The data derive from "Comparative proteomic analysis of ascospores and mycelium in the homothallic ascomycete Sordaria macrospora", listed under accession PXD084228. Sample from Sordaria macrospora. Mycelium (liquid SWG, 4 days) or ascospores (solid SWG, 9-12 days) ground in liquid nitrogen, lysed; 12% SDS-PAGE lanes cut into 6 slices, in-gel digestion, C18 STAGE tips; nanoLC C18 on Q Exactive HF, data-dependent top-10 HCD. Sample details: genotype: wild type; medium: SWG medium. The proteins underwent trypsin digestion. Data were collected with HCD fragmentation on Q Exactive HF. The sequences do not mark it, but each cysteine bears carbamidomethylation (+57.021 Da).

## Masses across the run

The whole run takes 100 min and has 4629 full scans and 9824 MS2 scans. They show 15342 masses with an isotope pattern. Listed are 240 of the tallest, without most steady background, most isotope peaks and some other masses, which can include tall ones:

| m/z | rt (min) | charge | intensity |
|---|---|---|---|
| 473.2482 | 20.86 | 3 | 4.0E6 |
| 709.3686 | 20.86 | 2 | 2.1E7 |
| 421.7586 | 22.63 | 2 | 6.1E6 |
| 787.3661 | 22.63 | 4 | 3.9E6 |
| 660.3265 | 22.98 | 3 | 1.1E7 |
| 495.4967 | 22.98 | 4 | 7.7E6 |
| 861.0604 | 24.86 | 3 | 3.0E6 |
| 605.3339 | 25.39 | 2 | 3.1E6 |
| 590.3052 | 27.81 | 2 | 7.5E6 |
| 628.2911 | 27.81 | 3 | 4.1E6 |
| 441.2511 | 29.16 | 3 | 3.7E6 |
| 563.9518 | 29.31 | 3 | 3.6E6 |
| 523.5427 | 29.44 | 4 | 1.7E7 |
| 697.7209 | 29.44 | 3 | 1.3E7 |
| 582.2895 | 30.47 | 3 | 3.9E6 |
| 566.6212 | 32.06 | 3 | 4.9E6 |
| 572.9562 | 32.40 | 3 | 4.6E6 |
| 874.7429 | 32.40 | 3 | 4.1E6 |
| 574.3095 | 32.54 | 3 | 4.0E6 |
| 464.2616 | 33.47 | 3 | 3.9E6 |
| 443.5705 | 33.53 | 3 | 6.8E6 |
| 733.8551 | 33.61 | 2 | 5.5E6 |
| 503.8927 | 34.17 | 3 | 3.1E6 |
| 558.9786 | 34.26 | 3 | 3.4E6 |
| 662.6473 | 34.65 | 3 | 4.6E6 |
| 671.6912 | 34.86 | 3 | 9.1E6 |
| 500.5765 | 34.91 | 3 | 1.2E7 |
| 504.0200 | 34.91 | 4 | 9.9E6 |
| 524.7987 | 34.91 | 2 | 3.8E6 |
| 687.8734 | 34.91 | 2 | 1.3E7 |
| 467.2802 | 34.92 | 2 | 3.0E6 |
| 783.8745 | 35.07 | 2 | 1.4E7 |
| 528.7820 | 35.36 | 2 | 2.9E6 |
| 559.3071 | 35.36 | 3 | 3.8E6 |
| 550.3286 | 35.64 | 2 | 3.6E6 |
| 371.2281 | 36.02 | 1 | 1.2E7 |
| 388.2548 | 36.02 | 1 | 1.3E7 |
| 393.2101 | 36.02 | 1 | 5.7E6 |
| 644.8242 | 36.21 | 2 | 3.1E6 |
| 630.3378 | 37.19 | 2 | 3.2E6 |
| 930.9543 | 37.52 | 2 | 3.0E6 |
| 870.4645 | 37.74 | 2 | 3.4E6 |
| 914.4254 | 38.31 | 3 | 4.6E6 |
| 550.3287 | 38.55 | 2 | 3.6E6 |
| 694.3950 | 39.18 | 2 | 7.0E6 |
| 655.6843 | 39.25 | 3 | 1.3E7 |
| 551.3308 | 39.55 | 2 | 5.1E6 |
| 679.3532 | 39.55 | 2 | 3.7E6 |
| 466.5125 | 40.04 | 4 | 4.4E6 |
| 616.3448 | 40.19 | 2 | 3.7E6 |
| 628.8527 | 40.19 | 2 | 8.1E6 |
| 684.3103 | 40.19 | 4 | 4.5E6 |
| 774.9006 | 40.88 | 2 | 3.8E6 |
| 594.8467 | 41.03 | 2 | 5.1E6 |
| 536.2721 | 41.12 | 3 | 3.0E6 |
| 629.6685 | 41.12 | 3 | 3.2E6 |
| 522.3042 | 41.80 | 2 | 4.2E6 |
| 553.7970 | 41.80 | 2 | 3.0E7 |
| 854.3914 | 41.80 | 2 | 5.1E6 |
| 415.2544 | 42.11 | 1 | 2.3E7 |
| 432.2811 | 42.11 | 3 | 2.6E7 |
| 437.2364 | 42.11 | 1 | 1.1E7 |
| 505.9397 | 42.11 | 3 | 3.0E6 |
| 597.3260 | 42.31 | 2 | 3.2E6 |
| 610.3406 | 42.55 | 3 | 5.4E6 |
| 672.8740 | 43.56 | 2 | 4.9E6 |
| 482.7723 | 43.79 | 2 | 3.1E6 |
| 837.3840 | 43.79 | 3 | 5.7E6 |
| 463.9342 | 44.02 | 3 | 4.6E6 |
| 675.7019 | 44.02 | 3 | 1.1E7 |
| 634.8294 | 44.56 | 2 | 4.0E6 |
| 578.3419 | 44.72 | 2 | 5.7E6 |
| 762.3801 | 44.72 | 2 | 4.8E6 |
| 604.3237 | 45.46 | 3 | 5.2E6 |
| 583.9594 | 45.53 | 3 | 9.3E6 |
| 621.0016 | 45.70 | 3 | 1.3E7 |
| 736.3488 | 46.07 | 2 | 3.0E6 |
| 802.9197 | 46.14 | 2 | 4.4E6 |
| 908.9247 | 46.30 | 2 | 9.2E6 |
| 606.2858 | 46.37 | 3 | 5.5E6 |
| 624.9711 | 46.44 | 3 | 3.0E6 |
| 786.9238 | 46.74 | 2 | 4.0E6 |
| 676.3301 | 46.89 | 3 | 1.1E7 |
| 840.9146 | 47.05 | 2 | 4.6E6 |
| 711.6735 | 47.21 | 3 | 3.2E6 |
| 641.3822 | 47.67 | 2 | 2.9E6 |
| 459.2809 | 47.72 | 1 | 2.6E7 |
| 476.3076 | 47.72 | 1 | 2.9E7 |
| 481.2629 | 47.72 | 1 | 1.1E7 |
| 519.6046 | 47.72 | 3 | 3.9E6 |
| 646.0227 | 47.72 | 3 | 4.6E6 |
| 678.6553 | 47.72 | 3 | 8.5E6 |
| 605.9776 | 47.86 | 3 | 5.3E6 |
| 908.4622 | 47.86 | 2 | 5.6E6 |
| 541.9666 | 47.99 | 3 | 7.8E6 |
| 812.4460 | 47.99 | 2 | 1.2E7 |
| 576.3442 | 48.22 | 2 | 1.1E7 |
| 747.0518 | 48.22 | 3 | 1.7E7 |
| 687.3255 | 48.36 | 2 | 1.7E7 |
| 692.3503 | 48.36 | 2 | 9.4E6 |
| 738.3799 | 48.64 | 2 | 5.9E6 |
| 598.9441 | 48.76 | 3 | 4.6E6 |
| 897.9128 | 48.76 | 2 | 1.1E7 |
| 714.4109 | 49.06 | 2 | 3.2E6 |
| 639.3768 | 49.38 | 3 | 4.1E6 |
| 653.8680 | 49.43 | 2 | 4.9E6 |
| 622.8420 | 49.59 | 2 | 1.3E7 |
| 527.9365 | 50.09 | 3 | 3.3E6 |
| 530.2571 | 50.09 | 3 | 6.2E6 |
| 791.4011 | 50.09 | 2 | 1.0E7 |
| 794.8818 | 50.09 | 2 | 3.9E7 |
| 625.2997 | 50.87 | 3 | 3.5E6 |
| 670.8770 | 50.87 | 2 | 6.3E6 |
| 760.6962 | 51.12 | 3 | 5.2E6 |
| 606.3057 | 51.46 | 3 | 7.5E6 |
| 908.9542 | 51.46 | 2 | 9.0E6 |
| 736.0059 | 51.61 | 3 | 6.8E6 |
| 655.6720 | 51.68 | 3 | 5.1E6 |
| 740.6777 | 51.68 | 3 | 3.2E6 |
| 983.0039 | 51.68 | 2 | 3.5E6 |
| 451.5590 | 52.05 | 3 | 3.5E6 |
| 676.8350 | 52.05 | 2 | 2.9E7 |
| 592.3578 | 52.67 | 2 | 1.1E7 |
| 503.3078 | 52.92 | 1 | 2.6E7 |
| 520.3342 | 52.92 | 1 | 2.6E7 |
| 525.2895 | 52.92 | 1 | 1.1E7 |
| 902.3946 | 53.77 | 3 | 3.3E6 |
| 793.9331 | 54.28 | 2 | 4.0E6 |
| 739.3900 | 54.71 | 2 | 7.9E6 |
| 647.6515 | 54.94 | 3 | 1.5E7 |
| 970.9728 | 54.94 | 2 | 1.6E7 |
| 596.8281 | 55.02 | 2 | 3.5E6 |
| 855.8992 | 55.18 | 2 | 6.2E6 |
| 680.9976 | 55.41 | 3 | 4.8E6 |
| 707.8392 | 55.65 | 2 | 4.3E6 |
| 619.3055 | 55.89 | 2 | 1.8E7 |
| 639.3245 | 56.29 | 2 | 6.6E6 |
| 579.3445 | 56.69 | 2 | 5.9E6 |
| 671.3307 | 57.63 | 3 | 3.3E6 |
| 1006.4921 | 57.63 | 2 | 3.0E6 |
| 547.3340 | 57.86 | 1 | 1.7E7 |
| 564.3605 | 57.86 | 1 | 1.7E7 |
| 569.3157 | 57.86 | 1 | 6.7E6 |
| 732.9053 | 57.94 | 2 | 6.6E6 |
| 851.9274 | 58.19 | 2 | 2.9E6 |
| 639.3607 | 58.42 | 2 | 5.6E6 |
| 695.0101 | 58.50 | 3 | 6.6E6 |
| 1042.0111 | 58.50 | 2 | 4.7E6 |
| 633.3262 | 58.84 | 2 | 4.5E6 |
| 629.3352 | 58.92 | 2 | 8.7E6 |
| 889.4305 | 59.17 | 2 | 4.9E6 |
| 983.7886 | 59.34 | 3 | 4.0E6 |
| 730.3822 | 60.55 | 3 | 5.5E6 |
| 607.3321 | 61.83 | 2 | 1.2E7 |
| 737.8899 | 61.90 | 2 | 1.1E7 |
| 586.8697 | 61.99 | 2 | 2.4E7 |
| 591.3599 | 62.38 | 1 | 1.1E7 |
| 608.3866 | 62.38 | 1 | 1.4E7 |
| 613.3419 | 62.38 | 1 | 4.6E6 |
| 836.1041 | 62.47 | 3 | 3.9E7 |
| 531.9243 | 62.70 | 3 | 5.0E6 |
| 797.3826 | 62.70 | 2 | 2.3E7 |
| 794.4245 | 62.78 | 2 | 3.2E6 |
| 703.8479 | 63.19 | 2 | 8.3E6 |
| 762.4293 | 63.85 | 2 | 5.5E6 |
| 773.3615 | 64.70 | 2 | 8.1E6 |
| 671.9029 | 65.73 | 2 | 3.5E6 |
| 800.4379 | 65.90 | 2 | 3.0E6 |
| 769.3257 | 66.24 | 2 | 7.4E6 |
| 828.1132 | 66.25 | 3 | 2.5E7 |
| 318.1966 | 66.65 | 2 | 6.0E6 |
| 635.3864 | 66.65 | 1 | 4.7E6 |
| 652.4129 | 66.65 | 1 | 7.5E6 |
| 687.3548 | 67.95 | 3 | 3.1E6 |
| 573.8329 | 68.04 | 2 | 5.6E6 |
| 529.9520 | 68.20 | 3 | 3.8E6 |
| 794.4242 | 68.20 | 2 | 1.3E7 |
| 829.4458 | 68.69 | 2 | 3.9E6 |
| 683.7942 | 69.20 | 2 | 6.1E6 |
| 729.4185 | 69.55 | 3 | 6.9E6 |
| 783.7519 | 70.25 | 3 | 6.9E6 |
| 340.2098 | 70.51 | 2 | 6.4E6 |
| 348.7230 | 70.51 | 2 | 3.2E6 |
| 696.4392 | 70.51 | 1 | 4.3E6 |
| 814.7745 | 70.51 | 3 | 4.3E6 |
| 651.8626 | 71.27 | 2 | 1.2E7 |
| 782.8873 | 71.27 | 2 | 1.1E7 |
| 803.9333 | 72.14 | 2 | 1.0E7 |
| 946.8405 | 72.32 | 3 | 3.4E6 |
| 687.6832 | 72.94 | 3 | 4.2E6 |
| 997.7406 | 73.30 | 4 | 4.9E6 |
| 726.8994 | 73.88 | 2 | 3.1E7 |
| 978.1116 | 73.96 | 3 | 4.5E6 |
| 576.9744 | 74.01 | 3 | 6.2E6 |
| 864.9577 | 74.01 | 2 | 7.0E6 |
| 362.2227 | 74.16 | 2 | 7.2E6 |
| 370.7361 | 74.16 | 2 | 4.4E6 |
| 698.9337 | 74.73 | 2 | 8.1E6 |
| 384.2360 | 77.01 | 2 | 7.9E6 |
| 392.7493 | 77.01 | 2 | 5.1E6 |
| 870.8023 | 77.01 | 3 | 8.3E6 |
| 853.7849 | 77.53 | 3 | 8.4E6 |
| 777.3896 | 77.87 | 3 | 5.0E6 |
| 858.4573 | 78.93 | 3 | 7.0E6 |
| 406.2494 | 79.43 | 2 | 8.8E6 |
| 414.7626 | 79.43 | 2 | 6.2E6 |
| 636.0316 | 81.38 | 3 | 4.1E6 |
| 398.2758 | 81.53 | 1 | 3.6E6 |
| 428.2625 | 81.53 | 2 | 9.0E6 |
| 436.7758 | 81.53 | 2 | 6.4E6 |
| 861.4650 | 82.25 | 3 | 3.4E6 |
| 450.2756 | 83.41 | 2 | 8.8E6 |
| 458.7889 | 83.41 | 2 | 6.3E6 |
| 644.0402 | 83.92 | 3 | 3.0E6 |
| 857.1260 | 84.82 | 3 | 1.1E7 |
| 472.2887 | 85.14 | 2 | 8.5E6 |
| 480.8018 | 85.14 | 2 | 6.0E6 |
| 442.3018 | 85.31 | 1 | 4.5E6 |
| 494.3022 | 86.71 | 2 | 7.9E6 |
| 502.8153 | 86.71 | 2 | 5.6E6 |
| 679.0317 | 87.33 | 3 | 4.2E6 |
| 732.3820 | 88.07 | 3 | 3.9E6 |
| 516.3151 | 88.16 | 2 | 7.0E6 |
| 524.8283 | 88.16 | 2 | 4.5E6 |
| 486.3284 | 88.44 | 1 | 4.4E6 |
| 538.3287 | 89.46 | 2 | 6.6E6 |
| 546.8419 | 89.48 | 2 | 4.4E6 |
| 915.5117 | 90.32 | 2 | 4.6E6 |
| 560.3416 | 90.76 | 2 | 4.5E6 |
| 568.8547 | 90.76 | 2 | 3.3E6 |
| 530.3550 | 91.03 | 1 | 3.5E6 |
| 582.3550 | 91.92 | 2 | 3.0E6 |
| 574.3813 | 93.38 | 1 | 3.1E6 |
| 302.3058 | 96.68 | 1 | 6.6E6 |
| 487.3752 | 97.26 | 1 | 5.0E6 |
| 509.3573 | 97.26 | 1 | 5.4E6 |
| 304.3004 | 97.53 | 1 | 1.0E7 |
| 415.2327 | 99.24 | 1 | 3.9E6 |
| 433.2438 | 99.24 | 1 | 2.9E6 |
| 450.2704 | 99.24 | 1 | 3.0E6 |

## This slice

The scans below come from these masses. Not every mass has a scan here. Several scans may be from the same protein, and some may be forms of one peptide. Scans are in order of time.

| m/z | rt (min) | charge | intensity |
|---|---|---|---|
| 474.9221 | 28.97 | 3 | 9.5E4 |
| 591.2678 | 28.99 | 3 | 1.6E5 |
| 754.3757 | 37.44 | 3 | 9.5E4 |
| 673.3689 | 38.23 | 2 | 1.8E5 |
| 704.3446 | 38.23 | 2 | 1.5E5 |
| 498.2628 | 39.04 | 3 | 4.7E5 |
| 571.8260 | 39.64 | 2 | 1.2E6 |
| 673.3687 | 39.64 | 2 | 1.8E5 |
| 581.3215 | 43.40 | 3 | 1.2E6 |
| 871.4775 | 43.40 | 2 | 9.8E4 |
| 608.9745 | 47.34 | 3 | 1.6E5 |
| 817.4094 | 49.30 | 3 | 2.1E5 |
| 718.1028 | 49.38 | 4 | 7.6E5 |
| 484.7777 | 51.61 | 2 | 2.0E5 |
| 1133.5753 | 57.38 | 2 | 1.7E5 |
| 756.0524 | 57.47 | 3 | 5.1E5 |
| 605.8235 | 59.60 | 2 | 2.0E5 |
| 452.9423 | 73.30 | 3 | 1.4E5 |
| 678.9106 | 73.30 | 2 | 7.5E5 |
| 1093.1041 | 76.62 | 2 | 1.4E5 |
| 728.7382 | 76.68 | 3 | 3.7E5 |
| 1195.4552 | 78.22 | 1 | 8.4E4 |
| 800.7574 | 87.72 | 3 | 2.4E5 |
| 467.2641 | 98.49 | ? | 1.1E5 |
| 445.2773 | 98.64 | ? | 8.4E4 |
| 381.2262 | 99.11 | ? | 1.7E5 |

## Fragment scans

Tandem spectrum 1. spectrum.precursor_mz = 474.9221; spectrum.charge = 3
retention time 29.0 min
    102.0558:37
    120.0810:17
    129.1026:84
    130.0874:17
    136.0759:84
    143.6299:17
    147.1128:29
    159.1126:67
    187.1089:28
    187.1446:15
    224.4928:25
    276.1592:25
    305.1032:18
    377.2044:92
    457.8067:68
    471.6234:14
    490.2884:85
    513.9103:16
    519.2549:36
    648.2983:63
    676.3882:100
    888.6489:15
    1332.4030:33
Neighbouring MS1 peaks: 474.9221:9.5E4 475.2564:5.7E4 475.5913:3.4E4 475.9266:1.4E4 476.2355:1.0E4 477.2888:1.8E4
Ion assignments: 147.1128 -> y1 +K, 276.1592 -> y2 +E, 377.2044 -> y3 +T, 490.2884 -> y4 +L, 676.3882 -> y6 +SV, 519.2549 -> b4, 648.2983 -> b5 +E, 129.1026 -> y1-H2O, 130.0874 -> y1-NH3, 159.1126 -> internal-VS-CO, 187.1089 -> internal-VS, 102.0558 -> imm. E, 120.0810 -> imm. F
Candidate: KFQDEVSVLTEK
Match confidence: 99%
Source protein: Clp ATPase C-terminal domain-containing protein (SMACR_05731, A0A8S8ZH05)

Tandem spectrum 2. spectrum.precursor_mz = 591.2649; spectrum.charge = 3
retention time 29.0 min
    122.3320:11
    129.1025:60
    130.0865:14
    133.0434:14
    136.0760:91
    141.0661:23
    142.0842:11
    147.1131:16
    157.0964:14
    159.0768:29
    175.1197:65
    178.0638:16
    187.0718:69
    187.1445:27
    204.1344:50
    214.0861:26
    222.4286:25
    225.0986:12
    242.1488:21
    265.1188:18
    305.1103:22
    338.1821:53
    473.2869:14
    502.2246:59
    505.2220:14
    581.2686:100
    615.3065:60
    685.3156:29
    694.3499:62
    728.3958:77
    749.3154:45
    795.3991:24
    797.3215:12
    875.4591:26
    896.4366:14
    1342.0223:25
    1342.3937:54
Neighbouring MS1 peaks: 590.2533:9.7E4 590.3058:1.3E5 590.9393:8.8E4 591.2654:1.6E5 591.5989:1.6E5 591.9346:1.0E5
Ion assignments: 175.1197 -> y1 +R, 338.1821 -> y2 +Y, 581.2686 -> y4 +NE, 694.3499 -> y5 +L, 795.3991 -> y6 +T, 896.4366 -> y7 +T, 187.0718 -> b2 +GE, 159.0768 -> a2, 133.0434 -> imm. C(cam), 136.0760 -> imm. Y
Candidate: GELQCCGATTLNEYR
Match confidence: 99%
Source protein: Clp ATPase C-terminal domain-containing protein (SMACR_05731, A0A8S8ZH05)

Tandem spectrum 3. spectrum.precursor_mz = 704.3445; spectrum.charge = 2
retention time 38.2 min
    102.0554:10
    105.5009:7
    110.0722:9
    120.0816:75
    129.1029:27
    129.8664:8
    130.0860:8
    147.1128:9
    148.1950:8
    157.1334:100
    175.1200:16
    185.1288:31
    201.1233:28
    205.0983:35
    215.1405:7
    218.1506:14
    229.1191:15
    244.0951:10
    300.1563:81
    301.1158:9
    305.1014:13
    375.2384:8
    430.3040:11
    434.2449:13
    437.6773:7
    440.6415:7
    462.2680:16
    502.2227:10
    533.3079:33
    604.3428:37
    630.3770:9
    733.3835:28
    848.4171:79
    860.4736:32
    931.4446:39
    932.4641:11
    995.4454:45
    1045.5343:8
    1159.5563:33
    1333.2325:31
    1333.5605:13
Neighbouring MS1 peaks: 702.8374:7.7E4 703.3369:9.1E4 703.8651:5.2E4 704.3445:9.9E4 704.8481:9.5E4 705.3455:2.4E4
Ion assignments: 175.1200 -> y1 +R, 375.2384 -> y3 +SL, 462.2680 -> y4 +S, 533.3079 -> y5 +A, 604.3428 -> y6 +A, 733.3835 -> y7 +E, 848.4171 -> y8 +D, 995.4454 -> y9 +M[Oxidation], 185.1288 -> b2 +AI, 300.1563 -> b3 +D, 931.4446 -> y9-CH4SO, 1159.5563 -> y11-CH4SO, 157.1334 -> a2, 201.1233 -> internal-SL, 229.1191 -> internal-ID, 102.0554 -> imm. E
Candidate: AIDLM[Oxidation]DEAASSLR
Match confidence: 99%
Source protein: Clp ATPase C-terminal domain-containing protein (SMACR_05731, A0A8S8ZH05)

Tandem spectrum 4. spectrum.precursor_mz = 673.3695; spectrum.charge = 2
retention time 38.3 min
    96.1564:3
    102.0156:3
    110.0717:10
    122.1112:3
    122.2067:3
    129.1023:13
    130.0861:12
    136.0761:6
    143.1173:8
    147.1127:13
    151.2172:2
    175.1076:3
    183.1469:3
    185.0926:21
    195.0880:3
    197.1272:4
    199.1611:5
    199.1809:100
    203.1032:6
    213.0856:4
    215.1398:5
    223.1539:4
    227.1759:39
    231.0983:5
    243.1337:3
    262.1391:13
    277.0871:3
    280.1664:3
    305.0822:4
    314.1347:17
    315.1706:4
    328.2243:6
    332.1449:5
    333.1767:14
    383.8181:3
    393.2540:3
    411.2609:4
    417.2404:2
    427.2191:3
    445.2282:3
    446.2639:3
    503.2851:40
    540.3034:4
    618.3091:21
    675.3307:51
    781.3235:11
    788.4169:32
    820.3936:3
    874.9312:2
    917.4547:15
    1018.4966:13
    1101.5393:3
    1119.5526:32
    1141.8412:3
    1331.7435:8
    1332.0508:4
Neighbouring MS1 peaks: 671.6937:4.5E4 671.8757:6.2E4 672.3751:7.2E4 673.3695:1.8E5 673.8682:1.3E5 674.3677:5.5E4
Ion assignments: 147.1127 -> y1 +K, 262.1391 -> y2 +D, 333.1767 -> y3 +A, 446.2639 -> y4 +L, 503.2851 -> y5 +G, 618.3091 -> y6 +N[Deamidated], 675.3307 -> y7 +G, 788.4169 -> y8 +I, 917.4547 -> y9 +E, 1018.4966 -> y10 +T, 1119.5526 -> y11 +T, 227.1759 -> b2 +LI, 328.2243 -> b3 +T, 129.1023 -> y1-H2O, 130.0861 -> y1-NH3, 315.1706 -> y3-H2O, 1101.5393 -> y11-H2O, 411.2609 -> b4-H2O, 540.3034 -> b5-H2O, 199.1809 -> a2, 175.1076 -> internal-TT-CO, 185.0926 -> internal-TT-H2O, 197.1272 -> internal-IT-H2O, 203.1032 -> internal-TT, 213.0856 -> internal-TE-H2O, 215.1398 -> internal-IT, 231.0983 -> internal-TE, 243.1337 -> internal-EI, 314.1347 -> internal-TTE-H2O, 332.1449 -> internal-TTE, 445.2282 -> internal-ITTE
Candidate: LITTEIGN[Deamidated]GLADK
Match confidence: 99%
Source protein: Clp ATPase C-terminal domain-containing protein (SMACR_05731, A0A8S8ZH05)

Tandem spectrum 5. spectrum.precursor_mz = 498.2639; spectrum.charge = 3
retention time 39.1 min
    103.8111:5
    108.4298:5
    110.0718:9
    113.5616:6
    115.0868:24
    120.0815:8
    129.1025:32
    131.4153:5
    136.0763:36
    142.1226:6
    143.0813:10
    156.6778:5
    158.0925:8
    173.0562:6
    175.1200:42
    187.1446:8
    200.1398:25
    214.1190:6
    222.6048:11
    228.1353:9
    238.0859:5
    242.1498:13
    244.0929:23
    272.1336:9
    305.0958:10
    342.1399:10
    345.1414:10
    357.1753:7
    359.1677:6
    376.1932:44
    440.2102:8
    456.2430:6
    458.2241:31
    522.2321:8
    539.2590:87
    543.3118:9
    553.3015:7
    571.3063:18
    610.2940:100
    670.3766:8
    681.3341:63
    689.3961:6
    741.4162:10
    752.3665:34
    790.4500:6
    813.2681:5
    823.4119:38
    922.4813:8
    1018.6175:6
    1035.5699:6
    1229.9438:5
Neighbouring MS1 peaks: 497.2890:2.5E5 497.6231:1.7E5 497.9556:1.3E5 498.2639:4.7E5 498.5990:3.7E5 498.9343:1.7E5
Ion assignments: 175.1200 -> y1 +R, 376.1932 -> y3 +SN, 539.2590 -> y4 +Y, 610.2940 -> y5 +A, 681.3341 -> y6 +A, 752.3665 -> y7 +A, 823.4119 -> y8 +A, 922.4813 -> y9 +V, 1035.5699 -> y10 +L, 458.2241 -> b5, 571.3063 -> b6 +L, 670.3766 -> b7 +V, 741.4162 -> b8 +A, 158.0925 -> y1-NH3, 272.1336 -> y2-NH3, 359.1677 -> y3-NH3, 522.2321 -> y4-NH3, 440.2102 -> b5-H2O, 553.3015 -> b6-H2O, 187.1446 -> a2, 543.3118 -> a6, 115.0868 -> internal-AA-CO, 143.0813 -> internal-AA, 173.0562 -> internal-DG, 214.1190 -> internal-AAA, 242.1498 -> internal-GAL, 244.0929 -> internal-DGA, 345.1414 -> internal-TDGA, 357.1753 -> internal-DGAL, 136.0763 -> imm. Y
Candidate: ITDGALVAAAAYSNR
Match confidence: 99%
Source protein: Clp ATPase C-terminal domain-containing protein (SMACR_05731, A0A8S8ZH05)

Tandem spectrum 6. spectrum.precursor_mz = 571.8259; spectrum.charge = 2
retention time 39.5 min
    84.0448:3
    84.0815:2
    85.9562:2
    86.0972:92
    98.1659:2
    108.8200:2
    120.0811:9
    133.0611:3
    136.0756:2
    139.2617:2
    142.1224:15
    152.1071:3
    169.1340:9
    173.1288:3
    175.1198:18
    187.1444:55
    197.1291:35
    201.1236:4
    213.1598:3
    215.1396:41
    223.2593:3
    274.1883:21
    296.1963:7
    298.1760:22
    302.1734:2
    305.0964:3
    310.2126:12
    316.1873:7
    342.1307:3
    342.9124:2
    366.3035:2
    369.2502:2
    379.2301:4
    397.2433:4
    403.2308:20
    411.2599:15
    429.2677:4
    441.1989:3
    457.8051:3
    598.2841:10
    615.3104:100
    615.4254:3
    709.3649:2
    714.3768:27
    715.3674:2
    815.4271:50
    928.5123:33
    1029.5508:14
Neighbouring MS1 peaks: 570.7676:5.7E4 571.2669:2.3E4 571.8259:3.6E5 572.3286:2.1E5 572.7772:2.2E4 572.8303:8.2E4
Ion assignments: 175.1198 -> y1 +R, 274.1883 -> y2 +V, 403.2308 -> y3 +E, 615.3104 -> y5 +PD, 714.3768 -> y6 +V, 815.4271 -> y7 +T, 928.5123 -> y8 +L, 1029.5508 -> y9 +T, 215.1396 -> b2 +IT, 429.2677 -> b4 +LT, 598.2841 -> y5-NH3, 197.1291 -> b2-H2O, 310.2126 -> b3-H2O, 411.2599 -> b4-H2O, 187.1444 -> a2, 173.1288 -> internal-TV-CO, 201.1236 -> internal-TV, 298.1760 -> internal-TVP, 316.1873 -> internal-TLT, 342.1307 -> internal-PDE, 441.1989 -> internal-VPDE, 84.0448 -> imm. E-H2O, 86.0972 -> imm. L/I
Candidate: ITLTVPDEVR
Match confidence: 99%
Source protein: Clp ATPase C-terminal domain-containing protein (SMACR_05731, A0A8S8ZH05)

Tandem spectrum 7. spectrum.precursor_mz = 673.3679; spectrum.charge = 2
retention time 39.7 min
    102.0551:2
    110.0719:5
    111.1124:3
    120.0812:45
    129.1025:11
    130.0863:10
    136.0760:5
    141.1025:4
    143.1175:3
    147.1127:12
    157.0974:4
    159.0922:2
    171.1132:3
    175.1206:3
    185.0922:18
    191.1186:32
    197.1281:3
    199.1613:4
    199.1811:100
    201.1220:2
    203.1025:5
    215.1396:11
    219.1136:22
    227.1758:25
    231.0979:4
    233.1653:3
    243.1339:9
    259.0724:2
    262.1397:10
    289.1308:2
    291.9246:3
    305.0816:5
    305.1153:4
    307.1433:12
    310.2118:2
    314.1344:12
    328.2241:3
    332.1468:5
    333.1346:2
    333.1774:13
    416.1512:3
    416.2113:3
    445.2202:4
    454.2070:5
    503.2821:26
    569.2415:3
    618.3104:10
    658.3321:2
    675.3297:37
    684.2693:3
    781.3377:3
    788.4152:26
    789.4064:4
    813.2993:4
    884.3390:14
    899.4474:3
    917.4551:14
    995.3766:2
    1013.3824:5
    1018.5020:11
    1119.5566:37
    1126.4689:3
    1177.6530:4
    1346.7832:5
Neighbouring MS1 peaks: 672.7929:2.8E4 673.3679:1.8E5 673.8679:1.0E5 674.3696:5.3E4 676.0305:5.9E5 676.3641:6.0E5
Same precursor as scan 4. The peaks in common include scan 4's y3, y5, y6, y7, y8, y9, y10 and y11.
Ion assignments: 147.1127 -> y1 +K, 262.1397 -> y2 +D, 333.1774 -> y3 +A, 503.2821 -> y5 +GL, 618.3104 -> y6 +N[Deamidated], 675.3297 -> y7 +G, 788.4152 -> y8 +I, 917.4551 -> y9 +E, 1018.5020 -> y10 +T, 1119.5566 -> y11 +T, 227.1758 -> b2 +LI, 328.2241 -> b3 +T, 129.1025 -> y1-H2O, 130.0863 -> y1-NH3, 899.4474 -> y9-H2O, 310.2118 -> b3-H2O, 199.1811 -> a2, 143.1175 -> internal-IG-CO, 171.1132 -> internal-IG, 185.0922 -> internal-TT-H2O, 197.1281 -> internal-IT-H2O, 203.1025 -> internal-TT, 215.1396 -> internal-IT, 231.0979 -> internal-TE, 243.1339 -> internal-EI, 314.1344 -> internal-TTE-H2O, 332.1468 -> internal-TTE, 102.0551 -> imm. E
Candidate: LITTEIGN[Deamidated]GLADK
Match confidence: 99%
Source protein: Clp ATPase C-terminal domain-containing protein (SMACR_05731, A0A8S8ZH05)

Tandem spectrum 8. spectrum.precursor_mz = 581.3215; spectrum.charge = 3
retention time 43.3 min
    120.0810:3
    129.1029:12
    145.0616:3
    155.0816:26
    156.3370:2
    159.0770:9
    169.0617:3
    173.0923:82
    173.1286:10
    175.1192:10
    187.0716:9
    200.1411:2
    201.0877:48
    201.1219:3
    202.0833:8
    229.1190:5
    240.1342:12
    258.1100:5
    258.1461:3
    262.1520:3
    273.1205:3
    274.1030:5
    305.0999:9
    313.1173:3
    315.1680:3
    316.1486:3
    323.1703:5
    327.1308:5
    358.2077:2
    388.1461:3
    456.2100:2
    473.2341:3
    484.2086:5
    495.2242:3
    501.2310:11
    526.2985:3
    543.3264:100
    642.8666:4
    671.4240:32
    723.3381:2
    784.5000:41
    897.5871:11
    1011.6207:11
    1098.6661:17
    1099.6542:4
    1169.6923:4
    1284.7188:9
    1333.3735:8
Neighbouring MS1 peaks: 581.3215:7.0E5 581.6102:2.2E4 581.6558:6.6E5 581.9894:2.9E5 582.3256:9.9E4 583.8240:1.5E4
Ion assignments: 175.1192 -> y1 +R, 262.1520 -> y2 +S, 543.3264 -> y5 +PAL, 671.4240 -> y6 +K, 784.5000 -> y7 +L, 897.5871 -> y8 +L, 1011.6207 -> y9 +N, 1098.6661 -> y10 +S, 1169.6923 -> y11 +A, 1284.7188 -> y12 +D, 642.8666 -> y12++, 201.0877 -> b2 +AE, 258.1100 -> b3 +G, 358.2077 -> y3-NH3, 526.2985 -> y5-NH3, 327.1308 -> b4-H2O, 173.0923 -> a2, 145.0616 -> internal-GS, 159.0770 -> internal-AS, 169.0617 -> internal-EG-H2O, 173.1286 -> internal-SI-CO, 187.0716 -> internal-EG, 201.1219 -> internal-SI, 202.0833 -> internal-SN, 229.1190 -> internal-ID, 240.1342 -> internal-GSI-H2O, 258.1461 -> internal-GSI, 273.1205 -> internal-ASN, 274.1030 -> internal-EGS, 315.1680 -> internal-SNL, 316.1486 -> internal-SID, 388.1461 -> internal-DASN
Candidate: AEGSIDASNLLKPALSR
Match confidence: 99%
Source protein: Clp ATPase C-terminal domain-containing protein (SMACR_05731, A0A8S8ZH05)

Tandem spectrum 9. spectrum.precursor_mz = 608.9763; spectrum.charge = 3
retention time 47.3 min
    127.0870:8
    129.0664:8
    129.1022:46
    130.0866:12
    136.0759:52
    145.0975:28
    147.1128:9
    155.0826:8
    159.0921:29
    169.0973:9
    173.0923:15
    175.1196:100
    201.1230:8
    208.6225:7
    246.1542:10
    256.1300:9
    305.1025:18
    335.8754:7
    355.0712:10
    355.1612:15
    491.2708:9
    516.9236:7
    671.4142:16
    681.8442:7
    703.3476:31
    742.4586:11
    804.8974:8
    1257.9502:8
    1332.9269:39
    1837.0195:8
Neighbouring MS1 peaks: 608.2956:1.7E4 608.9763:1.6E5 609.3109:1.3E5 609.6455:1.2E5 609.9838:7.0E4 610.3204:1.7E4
Ion assignments: -
Candidate: no peptide assigned

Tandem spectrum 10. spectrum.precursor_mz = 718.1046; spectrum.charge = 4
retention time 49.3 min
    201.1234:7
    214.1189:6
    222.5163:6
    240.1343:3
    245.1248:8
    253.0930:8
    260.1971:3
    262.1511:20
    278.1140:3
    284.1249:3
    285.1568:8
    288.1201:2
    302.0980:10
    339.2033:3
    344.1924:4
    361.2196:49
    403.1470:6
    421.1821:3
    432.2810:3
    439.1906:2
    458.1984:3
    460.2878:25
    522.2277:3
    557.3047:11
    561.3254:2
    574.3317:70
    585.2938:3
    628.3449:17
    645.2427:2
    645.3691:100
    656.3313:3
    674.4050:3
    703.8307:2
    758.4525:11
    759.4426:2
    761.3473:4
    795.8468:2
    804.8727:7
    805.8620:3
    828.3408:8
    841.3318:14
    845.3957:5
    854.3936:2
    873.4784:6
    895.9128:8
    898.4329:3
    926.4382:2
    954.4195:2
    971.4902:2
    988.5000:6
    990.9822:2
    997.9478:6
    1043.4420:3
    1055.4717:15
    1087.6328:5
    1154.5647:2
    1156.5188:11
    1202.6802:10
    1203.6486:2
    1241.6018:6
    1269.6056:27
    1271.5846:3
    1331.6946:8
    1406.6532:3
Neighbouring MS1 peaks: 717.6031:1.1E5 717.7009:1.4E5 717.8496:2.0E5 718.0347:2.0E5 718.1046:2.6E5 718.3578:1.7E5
Ion assignments: 262.1511 -> y2 +SR, 361.2196 -> y3 +V, 460.2878 -> y4 +V, 574.3317 -> y5 +N, 645.3691 -> y6 +A, 758.4525 -> y7 +I, 873.4784 -> y8 +D, 988.5000 -> y9 +D, 302.0980 -> b3 +DGE, 458.1984 -> b4 +R, 828.3408 -> b8, 1043.4420 -> b10 +NT, 522.2277 -> b10++, 1156.5188 -> b11 +L, 1269.6056 -> b12 +I, 1406.6532 -> b13 +H, 703.8307 -> b13++, 761.3473 -> b14++ +D, 804.8727 -> b15++ +S, 854.3936 -> b16++ +V, 997.9478 -> b19++ +TAD, 1055.4717 -> b20++ +D, 898.4329 -> b26+++, 245.1248 -> y2-NH3, 344.1924 -> y3-NH3, 557.3047 -> y5-NH3, 628.3449 -> y6-NH3, 971.4902 -> y9-NH3, 795.8468 -> b15-H2O++, 845.3957 -> b16-H2O++, 895.9128 -> b17-H2O++, 201.1234 -> internal-VT, 214.1189 -> internal-NV, 253.0930 -> internal-HD, 285.1568 -> internal-ANV, 288.1201 -> internal-TAD, 403.1470 -> internal-TADD, 439.1906 -> internal-HDSV
Candidate: DGERPTGDNTLIHDSVTADDIANVVSR via the M+2 peak
Match confidence: 99%
Source protein: Clp ATPase C-terminal domain-containing protein (SMACR_05731, A0A8S8ZH05)

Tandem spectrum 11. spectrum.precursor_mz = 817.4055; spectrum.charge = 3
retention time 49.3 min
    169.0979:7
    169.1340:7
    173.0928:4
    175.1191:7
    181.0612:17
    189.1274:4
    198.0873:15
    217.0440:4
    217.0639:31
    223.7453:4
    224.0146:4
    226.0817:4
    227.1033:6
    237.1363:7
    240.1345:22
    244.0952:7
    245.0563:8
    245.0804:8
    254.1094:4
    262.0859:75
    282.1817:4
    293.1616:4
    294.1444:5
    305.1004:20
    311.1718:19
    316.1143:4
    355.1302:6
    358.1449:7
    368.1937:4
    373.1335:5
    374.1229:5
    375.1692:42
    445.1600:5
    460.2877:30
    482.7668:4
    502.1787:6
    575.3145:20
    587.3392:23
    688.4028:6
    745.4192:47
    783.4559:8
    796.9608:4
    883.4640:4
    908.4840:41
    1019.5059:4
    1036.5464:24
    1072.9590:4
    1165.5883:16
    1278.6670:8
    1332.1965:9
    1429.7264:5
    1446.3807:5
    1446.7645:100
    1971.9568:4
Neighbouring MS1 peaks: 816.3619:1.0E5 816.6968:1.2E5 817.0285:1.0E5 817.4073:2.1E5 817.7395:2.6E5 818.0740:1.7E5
Ion assignments: 175.1191 -> y1 +R, 460.2877 -> y4 +LTA, 575.3145 -> y5 +D, 688.4028 -> y6 +I, 745.4192 -> y7 +G, 908.4840 -> y8 +Y, 1036.5464 -> y9 +Q, 1165.5883 -> y10 +E, 1278.6670 -> y11 +L, 1446.7645 -> y13 +PA, 262.0859 -> b2 +M[Oxidation]N, 375.1692 -> b3 +L, 1019.5059 -> y9-NH3, 1429.7264 -> y13-NH3, 198.0873 -> b2-CH4SO, 245.0563 -> b2-NH3, 311.1718 -> b3-CH4SO, 358.1449 -> b3-NH3, 368.1937 -> b4-CH4SO, 169.0979 -> internal-PA, 173.0928 -> internal-TA, 244.0952 -> internal-GAD, 282.1817 -> internal-PAL, 316.1143 -> internal-ADE, 373.1335 -> internal-GADE, 374.1229 -> internal-DEE, 445.1600 -> internal-ADEE
Candidate: M[Oxidation]NLGADEEKPALEQYGIDLTAR
Match confidence: 99%
Source protein: Clp ATPase C-terminal domain-containing protein (SMACR_05731, A0A8S8ZH05)

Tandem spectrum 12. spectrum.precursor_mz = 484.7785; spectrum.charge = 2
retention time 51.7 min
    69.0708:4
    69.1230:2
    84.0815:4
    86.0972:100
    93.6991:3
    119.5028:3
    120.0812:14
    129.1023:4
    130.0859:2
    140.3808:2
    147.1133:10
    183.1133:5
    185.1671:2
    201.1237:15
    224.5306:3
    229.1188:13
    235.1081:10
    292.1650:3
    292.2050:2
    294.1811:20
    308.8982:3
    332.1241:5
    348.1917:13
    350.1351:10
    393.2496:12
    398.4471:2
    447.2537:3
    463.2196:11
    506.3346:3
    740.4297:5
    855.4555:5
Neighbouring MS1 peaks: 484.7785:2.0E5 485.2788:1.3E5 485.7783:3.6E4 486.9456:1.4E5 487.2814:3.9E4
Ion assignments: 147.1133 -> y1 +K, 294.1811 -> y2 +F, 393.2496 -> y3 +V, 506.3346 -> y4 +I, 740.4297 -> y6 +SF, 855.4555 -> y7 +D, 229.1188 -> b2 +ID, 463.2196 -> b4 +SF, 129.1023 -> y1-H2O, 130.0859 -> y1-NH3, 201.1237 -> a2, 235.1081 -> internal-SF, 332.1241 -> internal-DSF-H2O, 348.1917 -> internal-SFI, 350.1351 -> internal-DSF, 84.0815 -> imm. K-NH3, 86.0972 -> imm. L/I, 120.0812 -> imm. F
Candidate: IDSFIVFK
Match confidence: 99%
Source protein: Clp ATPase C-terminal domain-containing protein (SMACR_05731, A0A8S8ZH05)

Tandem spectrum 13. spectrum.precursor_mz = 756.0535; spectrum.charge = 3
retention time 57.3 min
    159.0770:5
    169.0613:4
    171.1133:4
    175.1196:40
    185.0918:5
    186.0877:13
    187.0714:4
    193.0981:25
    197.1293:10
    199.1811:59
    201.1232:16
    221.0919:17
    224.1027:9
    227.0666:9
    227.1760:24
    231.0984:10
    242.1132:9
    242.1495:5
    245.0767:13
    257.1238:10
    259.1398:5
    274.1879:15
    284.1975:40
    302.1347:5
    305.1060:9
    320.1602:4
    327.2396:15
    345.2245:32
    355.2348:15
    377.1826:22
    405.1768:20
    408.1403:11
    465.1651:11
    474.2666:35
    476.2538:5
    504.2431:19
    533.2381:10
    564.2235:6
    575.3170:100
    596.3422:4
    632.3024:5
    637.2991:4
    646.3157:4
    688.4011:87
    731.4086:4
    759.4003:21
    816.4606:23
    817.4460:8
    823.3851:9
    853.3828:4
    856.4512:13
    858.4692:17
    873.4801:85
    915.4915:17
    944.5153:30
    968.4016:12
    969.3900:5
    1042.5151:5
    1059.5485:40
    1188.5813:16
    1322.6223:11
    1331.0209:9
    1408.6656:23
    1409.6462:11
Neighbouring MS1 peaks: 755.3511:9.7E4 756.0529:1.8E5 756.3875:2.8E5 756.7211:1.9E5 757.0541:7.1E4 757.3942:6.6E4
Ion assignments: 175.1196 -> y1 +R, 274.1879 -> y2 +V, 345.2245 -> y3 +A, 474.2666 -> y4 +E, 575.3170 -> y5 +T, 688.4011 -> y6 +L, 816.4606 -> y7 +Q, 873.4801 -> y8 +G, 944.5153 -> y9 +A, 1059.5485 -> y10 +D, 1188.5813 -> y11 +E, 1408.6656 -> y13 +GY, 227.1760 -> b2 +LI, 284.1975 -> b3 +G, 355.2348 -> b4 +A, 596.3422 -> b7 +PSG, 759.4003 -> b8 +Y, 858.4692 -> b9 +V, 915.4915 -> b10 +G, 1322.6223 -> b13 +YED, 856.4512 -> y8-NH3, 1042.5151 -> y10-NH3, 199.1811 -> a2, 327.2396 -> a4, 731.4086 -> a8, 159.0770 -> internal-DA-CO, 171.1133 -> internal-IG, 185.0918 -> internal-PS, 186.0877 -> internal-GQ, 187.0714 -> internal-DA, 193.0981 -> internal-GY-CO, 221.0919 -> internal-GY, 224.1027 -> internal-PSG-H2O, 227.0666 -> internal-ED-H2O, 231.0984 -> internal-TE, 242.1132 -> internal-PSG, 242.1495 -> internal-QL, 245.0767 -> internal-ED, 257.1238 -> internal-AGQ, 302.1347 -> internal-TEA, 320.1602 -> internal-GYV, 377.1826 -> internal-GYVG, 405.1768 -> internal-PSGY, 408.1403 -> internal-YED, 465.1651 -> internal-GYED, 504.2431 -> internal-PSGYV
Candidate: LIGAPSGYVGYEDAGQLTEAVR
Match confidence: 99%
Source protein: Clp ATPase C-terminal domain-containing protein (SMACR_05731, A0A8S8ZH05)

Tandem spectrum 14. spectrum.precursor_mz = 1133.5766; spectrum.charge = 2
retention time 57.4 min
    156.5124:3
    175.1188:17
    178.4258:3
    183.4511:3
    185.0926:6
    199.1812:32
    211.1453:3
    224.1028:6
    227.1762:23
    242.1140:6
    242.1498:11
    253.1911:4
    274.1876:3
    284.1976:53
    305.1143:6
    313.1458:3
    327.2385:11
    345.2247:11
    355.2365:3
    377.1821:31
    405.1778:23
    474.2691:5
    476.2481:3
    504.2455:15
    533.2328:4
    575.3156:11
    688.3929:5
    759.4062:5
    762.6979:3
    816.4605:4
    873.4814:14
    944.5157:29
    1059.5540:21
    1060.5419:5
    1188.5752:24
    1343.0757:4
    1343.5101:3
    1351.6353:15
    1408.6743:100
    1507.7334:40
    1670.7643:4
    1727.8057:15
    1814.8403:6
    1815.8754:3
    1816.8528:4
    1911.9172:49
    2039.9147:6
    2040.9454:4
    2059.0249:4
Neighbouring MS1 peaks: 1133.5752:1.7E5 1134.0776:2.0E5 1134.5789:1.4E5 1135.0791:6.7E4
The same neutral mass as scan 13, in a different charge state and at about the same time. The peaks in common include that scan's y5, y6, y7, y8, y9, y10, y11 and y13.
Ion assignments: 175.1188 -> y1 +R, 274.1876 -> y2 +V, 345.2247 -> y3 +A, 474.2691 -> y4 +E, 575.3156 -> y5 +T, 688.3929 -> y6 +L, 816.4605 -> y7 +Q, 873.4814 -> y8 +G, 944.5157 -> y9 +A, 1059.5540 -> y10 +D, 1188.5752 -> y11 +E, 1351.6353 -> y12 +Y, 1408.6743 -> y13 +G, 1507.7334 -> y14 +V, 1727.8057 -> y16 +GY, 1814.8403 -> y17 +S, 1911.9172 -> y18 +P, 227.1762 -> b2 +LI, 284.1976 -> b3 +G, 355.2365 -> b4 +A, 759.4062 -> b8, 1060.5419 -> b11-H2O, 199.1812 -> a2, 327.2385 -> a4, 185.0926 -> internal-PS, 224.1028 -> internal-PSG-H2O, 242.1140 -> internal-PSG, 242.1498 -> internal-QL, 377.1821 -> internal-GYVG, 405.1778 -> internal-PSGY, 504.2455 -> internal-PSGYV
Candidate: LIGAPSGYVGYEDAGQLTEAVR
Match confidence: 99%
Source protein: Clp ATPase C-terminal domain-containing protein (SMACR_05731, A0A8S8ZH05)

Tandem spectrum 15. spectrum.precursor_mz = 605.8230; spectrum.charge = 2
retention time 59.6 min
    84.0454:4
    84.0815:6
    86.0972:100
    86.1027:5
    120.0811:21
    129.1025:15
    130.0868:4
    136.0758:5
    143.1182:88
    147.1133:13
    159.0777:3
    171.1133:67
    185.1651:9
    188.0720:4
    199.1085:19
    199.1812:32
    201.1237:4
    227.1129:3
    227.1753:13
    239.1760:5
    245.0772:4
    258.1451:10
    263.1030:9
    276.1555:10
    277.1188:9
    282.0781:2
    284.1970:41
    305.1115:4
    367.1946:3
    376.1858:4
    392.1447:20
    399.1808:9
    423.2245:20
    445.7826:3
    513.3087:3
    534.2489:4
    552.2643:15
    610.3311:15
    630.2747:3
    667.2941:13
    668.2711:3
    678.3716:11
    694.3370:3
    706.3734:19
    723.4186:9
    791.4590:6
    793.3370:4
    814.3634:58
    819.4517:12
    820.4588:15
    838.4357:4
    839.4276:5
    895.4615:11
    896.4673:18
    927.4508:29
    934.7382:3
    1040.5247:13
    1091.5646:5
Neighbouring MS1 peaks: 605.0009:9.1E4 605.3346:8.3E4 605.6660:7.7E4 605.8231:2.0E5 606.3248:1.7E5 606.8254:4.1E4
Ion assignments: 147.1133 -> y1 +K, 276.1555 -> y2 +E, 423.2245 -> y3 +F, 552.2643 -> y4 +E, 667.2941 -> y5 +D, 814.3634 -> y6 +F, 927.4508 -> y7 +L, 1040.5247 -> y8 +L, 171.1133 -> b2 +AV, 284.1970 -> b3 +L, 129.1025 -> y1-H2O, 130.0868 -> y1-NH3, 258.1451 -> y2-H2O, 143.1182 -> a2, 199.1812 -> internal-LL-CO, 227.1753 -> internal-LL, 245.0772 -> internal-DE, 263.1030 -> internal-FD, 277.1188 -> internal-EF, 376.1858 -> internal-LFD, 392.1447 -> internal-FDE, 84.0454 -> imm. E-H2O, 84.0815 -> imm. K-NH3, 86.0972 -> imm. L/I, 120.0811 -> imm. F
Candidate: AVLLFDEFEK
Match confidence: 99%
Source protein: Clp ATPase C-terminal domain-containing protein (SMACR_05731, A0A8S8ZH05)

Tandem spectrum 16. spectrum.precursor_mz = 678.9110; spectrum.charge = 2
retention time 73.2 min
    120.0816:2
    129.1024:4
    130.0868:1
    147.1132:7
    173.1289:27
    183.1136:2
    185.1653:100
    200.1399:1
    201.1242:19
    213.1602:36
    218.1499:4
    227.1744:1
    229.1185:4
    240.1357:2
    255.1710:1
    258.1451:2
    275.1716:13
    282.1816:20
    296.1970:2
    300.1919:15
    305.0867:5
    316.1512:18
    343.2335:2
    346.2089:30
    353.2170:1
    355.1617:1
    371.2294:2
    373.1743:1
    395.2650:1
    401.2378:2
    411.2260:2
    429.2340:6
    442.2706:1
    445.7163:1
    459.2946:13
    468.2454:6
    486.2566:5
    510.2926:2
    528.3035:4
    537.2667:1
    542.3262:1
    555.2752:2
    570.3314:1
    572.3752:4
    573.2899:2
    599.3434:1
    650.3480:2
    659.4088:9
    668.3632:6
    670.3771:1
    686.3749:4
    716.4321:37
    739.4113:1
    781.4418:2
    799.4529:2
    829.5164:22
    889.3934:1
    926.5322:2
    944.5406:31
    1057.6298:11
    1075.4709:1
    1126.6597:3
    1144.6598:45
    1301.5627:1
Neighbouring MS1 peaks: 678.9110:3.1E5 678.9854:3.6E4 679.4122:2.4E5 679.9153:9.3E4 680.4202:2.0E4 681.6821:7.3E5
Ion assignments: 147.1132 -> y1 +K, 218.1499 -> y2 +A, 275.1716 -> y3 +G, 346.2089 -> y4 +A, 459.2946 -> y5 +I, 572.3752 -> y6 +L, 659.4088 -> y7 +S, 716.4321 -> y8 +G, 829.5164 -> y9 +L, 944.5406 -> y10 +D, 1057.6298 -> y11 +L, 1144.6598 -> y12 +S, 213.1602 -> b2 +VI, 300.1919 -> b3 +S, 528.3035 -> b5 +LD, 129.1024 -> y1-H2O, 130.0868 -> y1-NH3, 200.1399 -> y2-H2O, 201.1242 -> y2-NH3, 258.1451 -> y3-NH3, 442.2706 -> y5-NH3, 926.5322 -> y10-H2O, 282.1816 -> b3-H2O, 395.2650 -> b4-H2O, 510.2926 -> b5-H2O, 185.1653 -> a2, 227.1744 -> internal-LI, 229.1185 -> internal-LD, 316.1512 -> internal-SLD, 371.2294 -> internal-LGSL, 373.1743 -> internal-DLGS, 429.2340 -> internal-ISLD
Candidate: VISLDLGSLIAGAK
Match confidence: 99%
Source protein: Clp ATPase C-terminal domain-containing protein (SMACR_05731, A0A8S8ZH05)

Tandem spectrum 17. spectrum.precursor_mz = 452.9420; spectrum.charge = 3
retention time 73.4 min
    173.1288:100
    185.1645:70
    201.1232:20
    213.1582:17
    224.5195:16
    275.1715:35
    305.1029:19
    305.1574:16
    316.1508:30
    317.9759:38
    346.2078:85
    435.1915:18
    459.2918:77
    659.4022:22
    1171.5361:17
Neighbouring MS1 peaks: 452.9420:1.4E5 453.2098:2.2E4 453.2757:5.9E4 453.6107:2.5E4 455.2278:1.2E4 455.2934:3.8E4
The same neutral mass as scan 16, at another charge and at about the same time. Recurring here: scan 16's b2, y3, y4, y5 and y7.
Ion assignments: 275.1715 -> y3 +GAK, 346.2078 -> y4 +A, 459.2918 -> y5 +I, 659.4022 -> y7 +SL, 213.1582 -> b2 +VI, 201.1232 -> y2-NH3, 185.1645 -> a2, 316.1508 -> internal-SLD
Candidate: VISLDLGSLIAGAK
Match confidence: 90%
Source protein: Clp ATPase C-terminal domain-containing protein (SMACR_05731, A0A8S8ZH05)

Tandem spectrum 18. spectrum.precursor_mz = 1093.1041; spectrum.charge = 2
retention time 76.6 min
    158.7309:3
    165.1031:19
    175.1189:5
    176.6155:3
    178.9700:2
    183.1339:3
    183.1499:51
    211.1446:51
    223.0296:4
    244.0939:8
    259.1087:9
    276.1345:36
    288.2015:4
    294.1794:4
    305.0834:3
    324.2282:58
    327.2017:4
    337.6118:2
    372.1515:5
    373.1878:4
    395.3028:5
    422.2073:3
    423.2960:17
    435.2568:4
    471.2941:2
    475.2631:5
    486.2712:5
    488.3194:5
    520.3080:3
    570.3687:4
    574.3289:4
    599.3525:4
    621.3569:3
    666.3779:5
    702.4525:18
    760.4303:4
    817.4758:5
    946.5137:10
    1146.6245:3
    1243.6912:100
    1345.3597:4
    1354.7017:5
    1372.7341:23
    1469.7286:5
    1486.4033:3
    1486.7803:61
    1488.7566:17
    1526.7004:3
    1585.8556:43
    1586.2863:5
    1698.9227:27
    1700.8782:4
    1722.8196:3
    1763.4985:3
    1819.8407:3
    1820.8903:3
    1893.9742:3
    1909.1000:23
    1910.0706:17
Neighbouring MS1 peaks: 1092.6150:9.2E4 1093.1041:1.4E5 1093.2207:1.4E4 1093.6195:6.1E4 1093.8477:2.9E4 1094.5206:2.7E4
Ion assignments: 175.1189 -> y1 +R, 288.2015 -> y2 +L, 488.3194 -> y4 +SI, 702.4525 -> y6 +TI, 817.4758 -> y7 +D, 946.5137 -> y8 +E, 1146.6245 -> y10 +TV, 1243.6912 -> y11 +P, 1372.7341 -> y12 +E, 1486.7803 -> y13 +N, 1585.8556 -> y14 +V, 1698.9227 -> y15 +L, 1909.1000 -> y17 +PI, 276.1345 -> b2 +FQ, 373.1878 -> b3 +P, 486.2712 -> b4 +I, 599.3525 -> b5 +L, 471.2941 -> y4-NH3, 1354.7017 -> y12-H2O, 1469.7286 -> y13-NH3, 259.1087 -> b2-NH3, 183.1499 -> internal-PI-CO, 211.1446 -> internal-PI, 244.0939 -> internal-NE, 324.2282 -> internal-PIL, 327.2017 -> internal-LVN, 423.2960 -> internal-PILV, 666.3779 -> internal-PILVNE
Candidate: FQPILVNEPTVEDTISILR via the M+1 peak
Match confidence: 99%
Source protein: Clp ATPase C-terminal domain-containing protein (SMACR_05731, A0A8S8ZH05)

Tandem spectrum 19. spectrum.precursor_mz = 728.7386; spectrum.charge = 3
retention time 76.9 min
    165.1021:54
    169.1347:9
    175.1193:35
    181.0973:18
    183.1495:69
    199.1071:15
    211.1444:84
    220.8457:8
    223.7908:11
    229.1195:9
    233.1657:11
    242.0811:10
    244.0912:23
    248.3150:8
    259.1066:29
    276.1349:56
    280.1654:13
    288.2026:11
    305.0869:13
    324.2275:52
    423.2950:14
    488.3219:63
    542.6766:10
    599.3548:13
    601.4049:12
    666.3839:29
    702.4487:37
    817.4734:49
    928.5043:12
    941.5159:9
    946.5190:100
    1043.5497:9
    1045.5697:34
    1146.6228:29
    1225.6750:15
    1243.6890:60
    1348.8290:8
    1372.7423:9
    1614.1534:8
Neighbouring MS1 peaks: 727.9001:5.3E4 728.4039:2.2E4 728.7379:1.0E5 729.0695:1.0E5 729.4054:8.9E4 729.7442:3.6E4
Ion assignments: 175.1193 -> y1 +R, 288.2026 -> y2 +L, 488.3219 -> y4 +SI, 601.4049 -> y5 +I, 702.4487 -> y6 +T, 817.4734 -> y7 +D, 946.5190 -> y8 +E, 1045.5697 -> y9 +V, 1146.6228 -> y10 +T, 1243.6890 -> y11 +P, 1372.7423 -> y12 +E, 276.1349 -> b2 +FQ, 599.3548 -> b5 +PIL, 941.5159 -> b8 +VNE, 928.5043 -> y8-H2O, 1225.6750 -> y11-H2O, 259.1066 -> b2-NH3, 181.0973 -> internal-PT-H2O, 183.1495 -> internal-PI-CO, 199.1071 -> internal-PT, 211.1444 -> internal-PI, 229.1195 -> internal-VE, 244.0912 -> internal-NE, 324.2275 -> internal-PIL, 423.2950 -> internal-PILV, 666.3839 -> internal-PILVNE
Candidate: FQPILVNEPTVEDTISILR
Match confidence: 99%
Source protein: Clp ATPase C-terminal domain-containing protein (SMACR_05731, A0A8S8ZH05)

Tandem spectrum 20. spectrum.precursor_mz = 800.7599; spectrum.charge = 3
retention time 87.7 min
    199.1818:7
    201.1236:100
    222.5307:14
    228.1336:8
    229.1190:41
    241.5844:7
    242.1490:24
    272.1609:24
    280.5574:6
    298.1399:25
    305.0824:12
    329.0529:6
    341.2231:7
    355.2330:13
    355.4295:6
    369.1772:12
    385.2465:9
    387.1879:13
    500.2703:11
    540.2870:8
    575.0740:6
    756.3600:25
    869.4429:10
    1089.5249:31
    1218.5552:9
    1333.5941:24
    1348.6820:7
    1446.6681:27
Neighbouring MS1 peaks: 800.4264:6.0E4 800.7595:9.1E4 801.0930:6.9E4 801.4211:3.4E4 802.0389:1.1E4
Ion assignments: 540.2870 -> y5, 756.3600 -> y7 +TD, 869.4429 -> y8 +L, 1089.5249 -> y10 +GY, 1218.5552 -> y11 +E, 1333.5941 -> y12 +D, 1446.6681 -> y13 +L, 229.1190 -> b2 +DI, 387.1879 -> b4 +SA, 500.2703 -> b5 +L, 298.1399 -> b3-H2O, 369.1772 -> b4-H2O, 201.1236 -> a2, 228.1336 -> internal-QV, 242.1490 -> internal-LQ, 272.1609 -> internal-ISA, 355.2330 -> internal-LLQ
Candidate: DISALLLQVLDEGYLTDAQGHK via the M+1 peak
Match confidence: 90%
Source protein: Clp ATPase C-terminal domain-containing protein (SMACR_05731, A0A8S8ZH05)

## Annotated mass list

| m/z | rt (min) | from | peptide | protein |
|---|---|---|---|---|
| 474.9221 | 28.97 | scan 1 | KFQDEVSVLTEK | Clp ATPase C-terminal domain-containing protein (A0A8S8ZH05) |
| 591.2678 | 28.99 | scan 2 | GELQCCGATTLNEYR | Clp ATPase C-terminal domain-containing protein (A0A8S8ZH05) |
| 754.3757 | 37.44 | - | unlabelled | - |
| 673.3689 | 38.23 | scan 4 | LITTEIGN[Deamidated]GLADK | Clp ATPase C-terminal domain-containing protein (A0A8S8ZH05) |
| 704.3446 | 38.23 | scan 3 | AIDLM[Oxidation]DEAASSLR | Clp ATPase C-terminal domain-containing protein (A0A8S8ZH05) |
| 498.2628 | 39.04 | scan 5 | ITDGALVAAAAYSNR | Clp ATPase C-terminal domain-containing protein (A0A8S8ZH05) |
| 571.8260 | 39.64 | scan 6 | ITLTVPDEVR | Clp ATPase C-terminal domain-containing protein (A0A8S8ZH05) |
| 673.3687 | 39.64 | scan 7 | LITTEIGN[Deamidated]GLADK | Clp ATPase C-terminal domain-containing protein (A0A8S8ZH05) |
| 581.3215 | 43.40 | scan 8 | AEGSIDASNLLKPALSR | Clp ATPase C-terminal domain-containing protein (A0A8S8ZH05) |
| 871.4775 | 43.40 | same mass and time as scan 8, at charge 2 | AEGSIDASNLLKPALSR | Clp ATPase C-terminal domain-containing protein (A0A8S8ZH05) |
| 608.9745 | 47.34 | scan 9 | unlabelled | - |
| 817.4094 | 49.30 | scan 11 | M[Oxidation]NLGADEEKPALEQYGIDLTAR | Clp ATPase C-terminal domain-containing protein (A0A8S8ZH05) |
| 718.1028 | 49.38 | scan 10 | DGERPTGDNTLIHDSVTADDIANVVSR via the M+2 peak | Clp ATPase C-terminal domain-containing protein (A0A8S8ZH05) |
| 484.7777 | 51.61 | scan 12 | IDSFIVFK | Clp ATPase C-terminal domain-containing protein (A0A8S8ZH05) |
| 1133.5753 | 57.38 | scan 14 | LIGAPSGYVGYEDAGQLTEAVR | Clp ATPase C-terminal domain-containing protein (A0A8S8ZH05) |
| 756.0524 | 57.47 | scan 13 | LIGAPSGYVGYEDAGQLTEAVR | Clp ATPase C-terminal domain-containing protein (A0A8S8ZH05) |
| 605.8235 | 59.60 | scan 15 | AVLLFDEFEK | Clp ATPase C-terminal domain-containing protein (A0A8S8ZH05) |
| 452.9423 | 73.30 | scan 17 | VISLDLGSLIAGAK | Clp ATPase C-terminal domain-containing protein (A0A8S8ZH05) |
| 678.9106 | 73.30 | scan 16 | VISLDLGSLIAGAK | Clp ATPase C-terminal domain-containing protein (A0A8S8ZH05) |
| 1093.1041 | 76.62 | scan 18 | FQPILVNEPTVEDTISILR via the M+1 peak | Clp ATPase C-terminal domain-containing protein (A0A8S8ZH05) |
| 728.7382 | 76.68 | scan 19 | FQPILVNEPTVEDTISILR | Clp ATPase C-terminal domain-containing protein (A0A8S8ZH05) |
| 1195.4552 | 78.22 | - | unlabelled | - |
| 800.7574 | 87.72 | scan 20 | DISALLLQVLDEGYLTDAQGHK via the M+1 peak | Clp ATPase C-terminal domain-containing protein (A0A8S8ZH05) |
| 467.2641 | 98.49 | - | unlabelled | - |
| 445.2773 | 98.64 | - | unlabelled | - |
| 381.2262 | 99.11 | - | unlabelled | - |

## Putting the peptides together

- Scans 1, 2, 3, 4, 5, 6, 7, 8, 10, 11, 12, 13, 14, 15, 16, 17, 18, 19 and 20: 15 peptides of Clp ATPase C-terminal domain-containing protein (SMACR_05731, A0A8S8ZH05). These scans cover residues 78-99, 127-140, 179-210, 222-240, 254-268, 279-291, 339-350, 405-431, 492-513, 518-527, 531-552, 612-619, 646-655 and 675-687 of its 736 residues.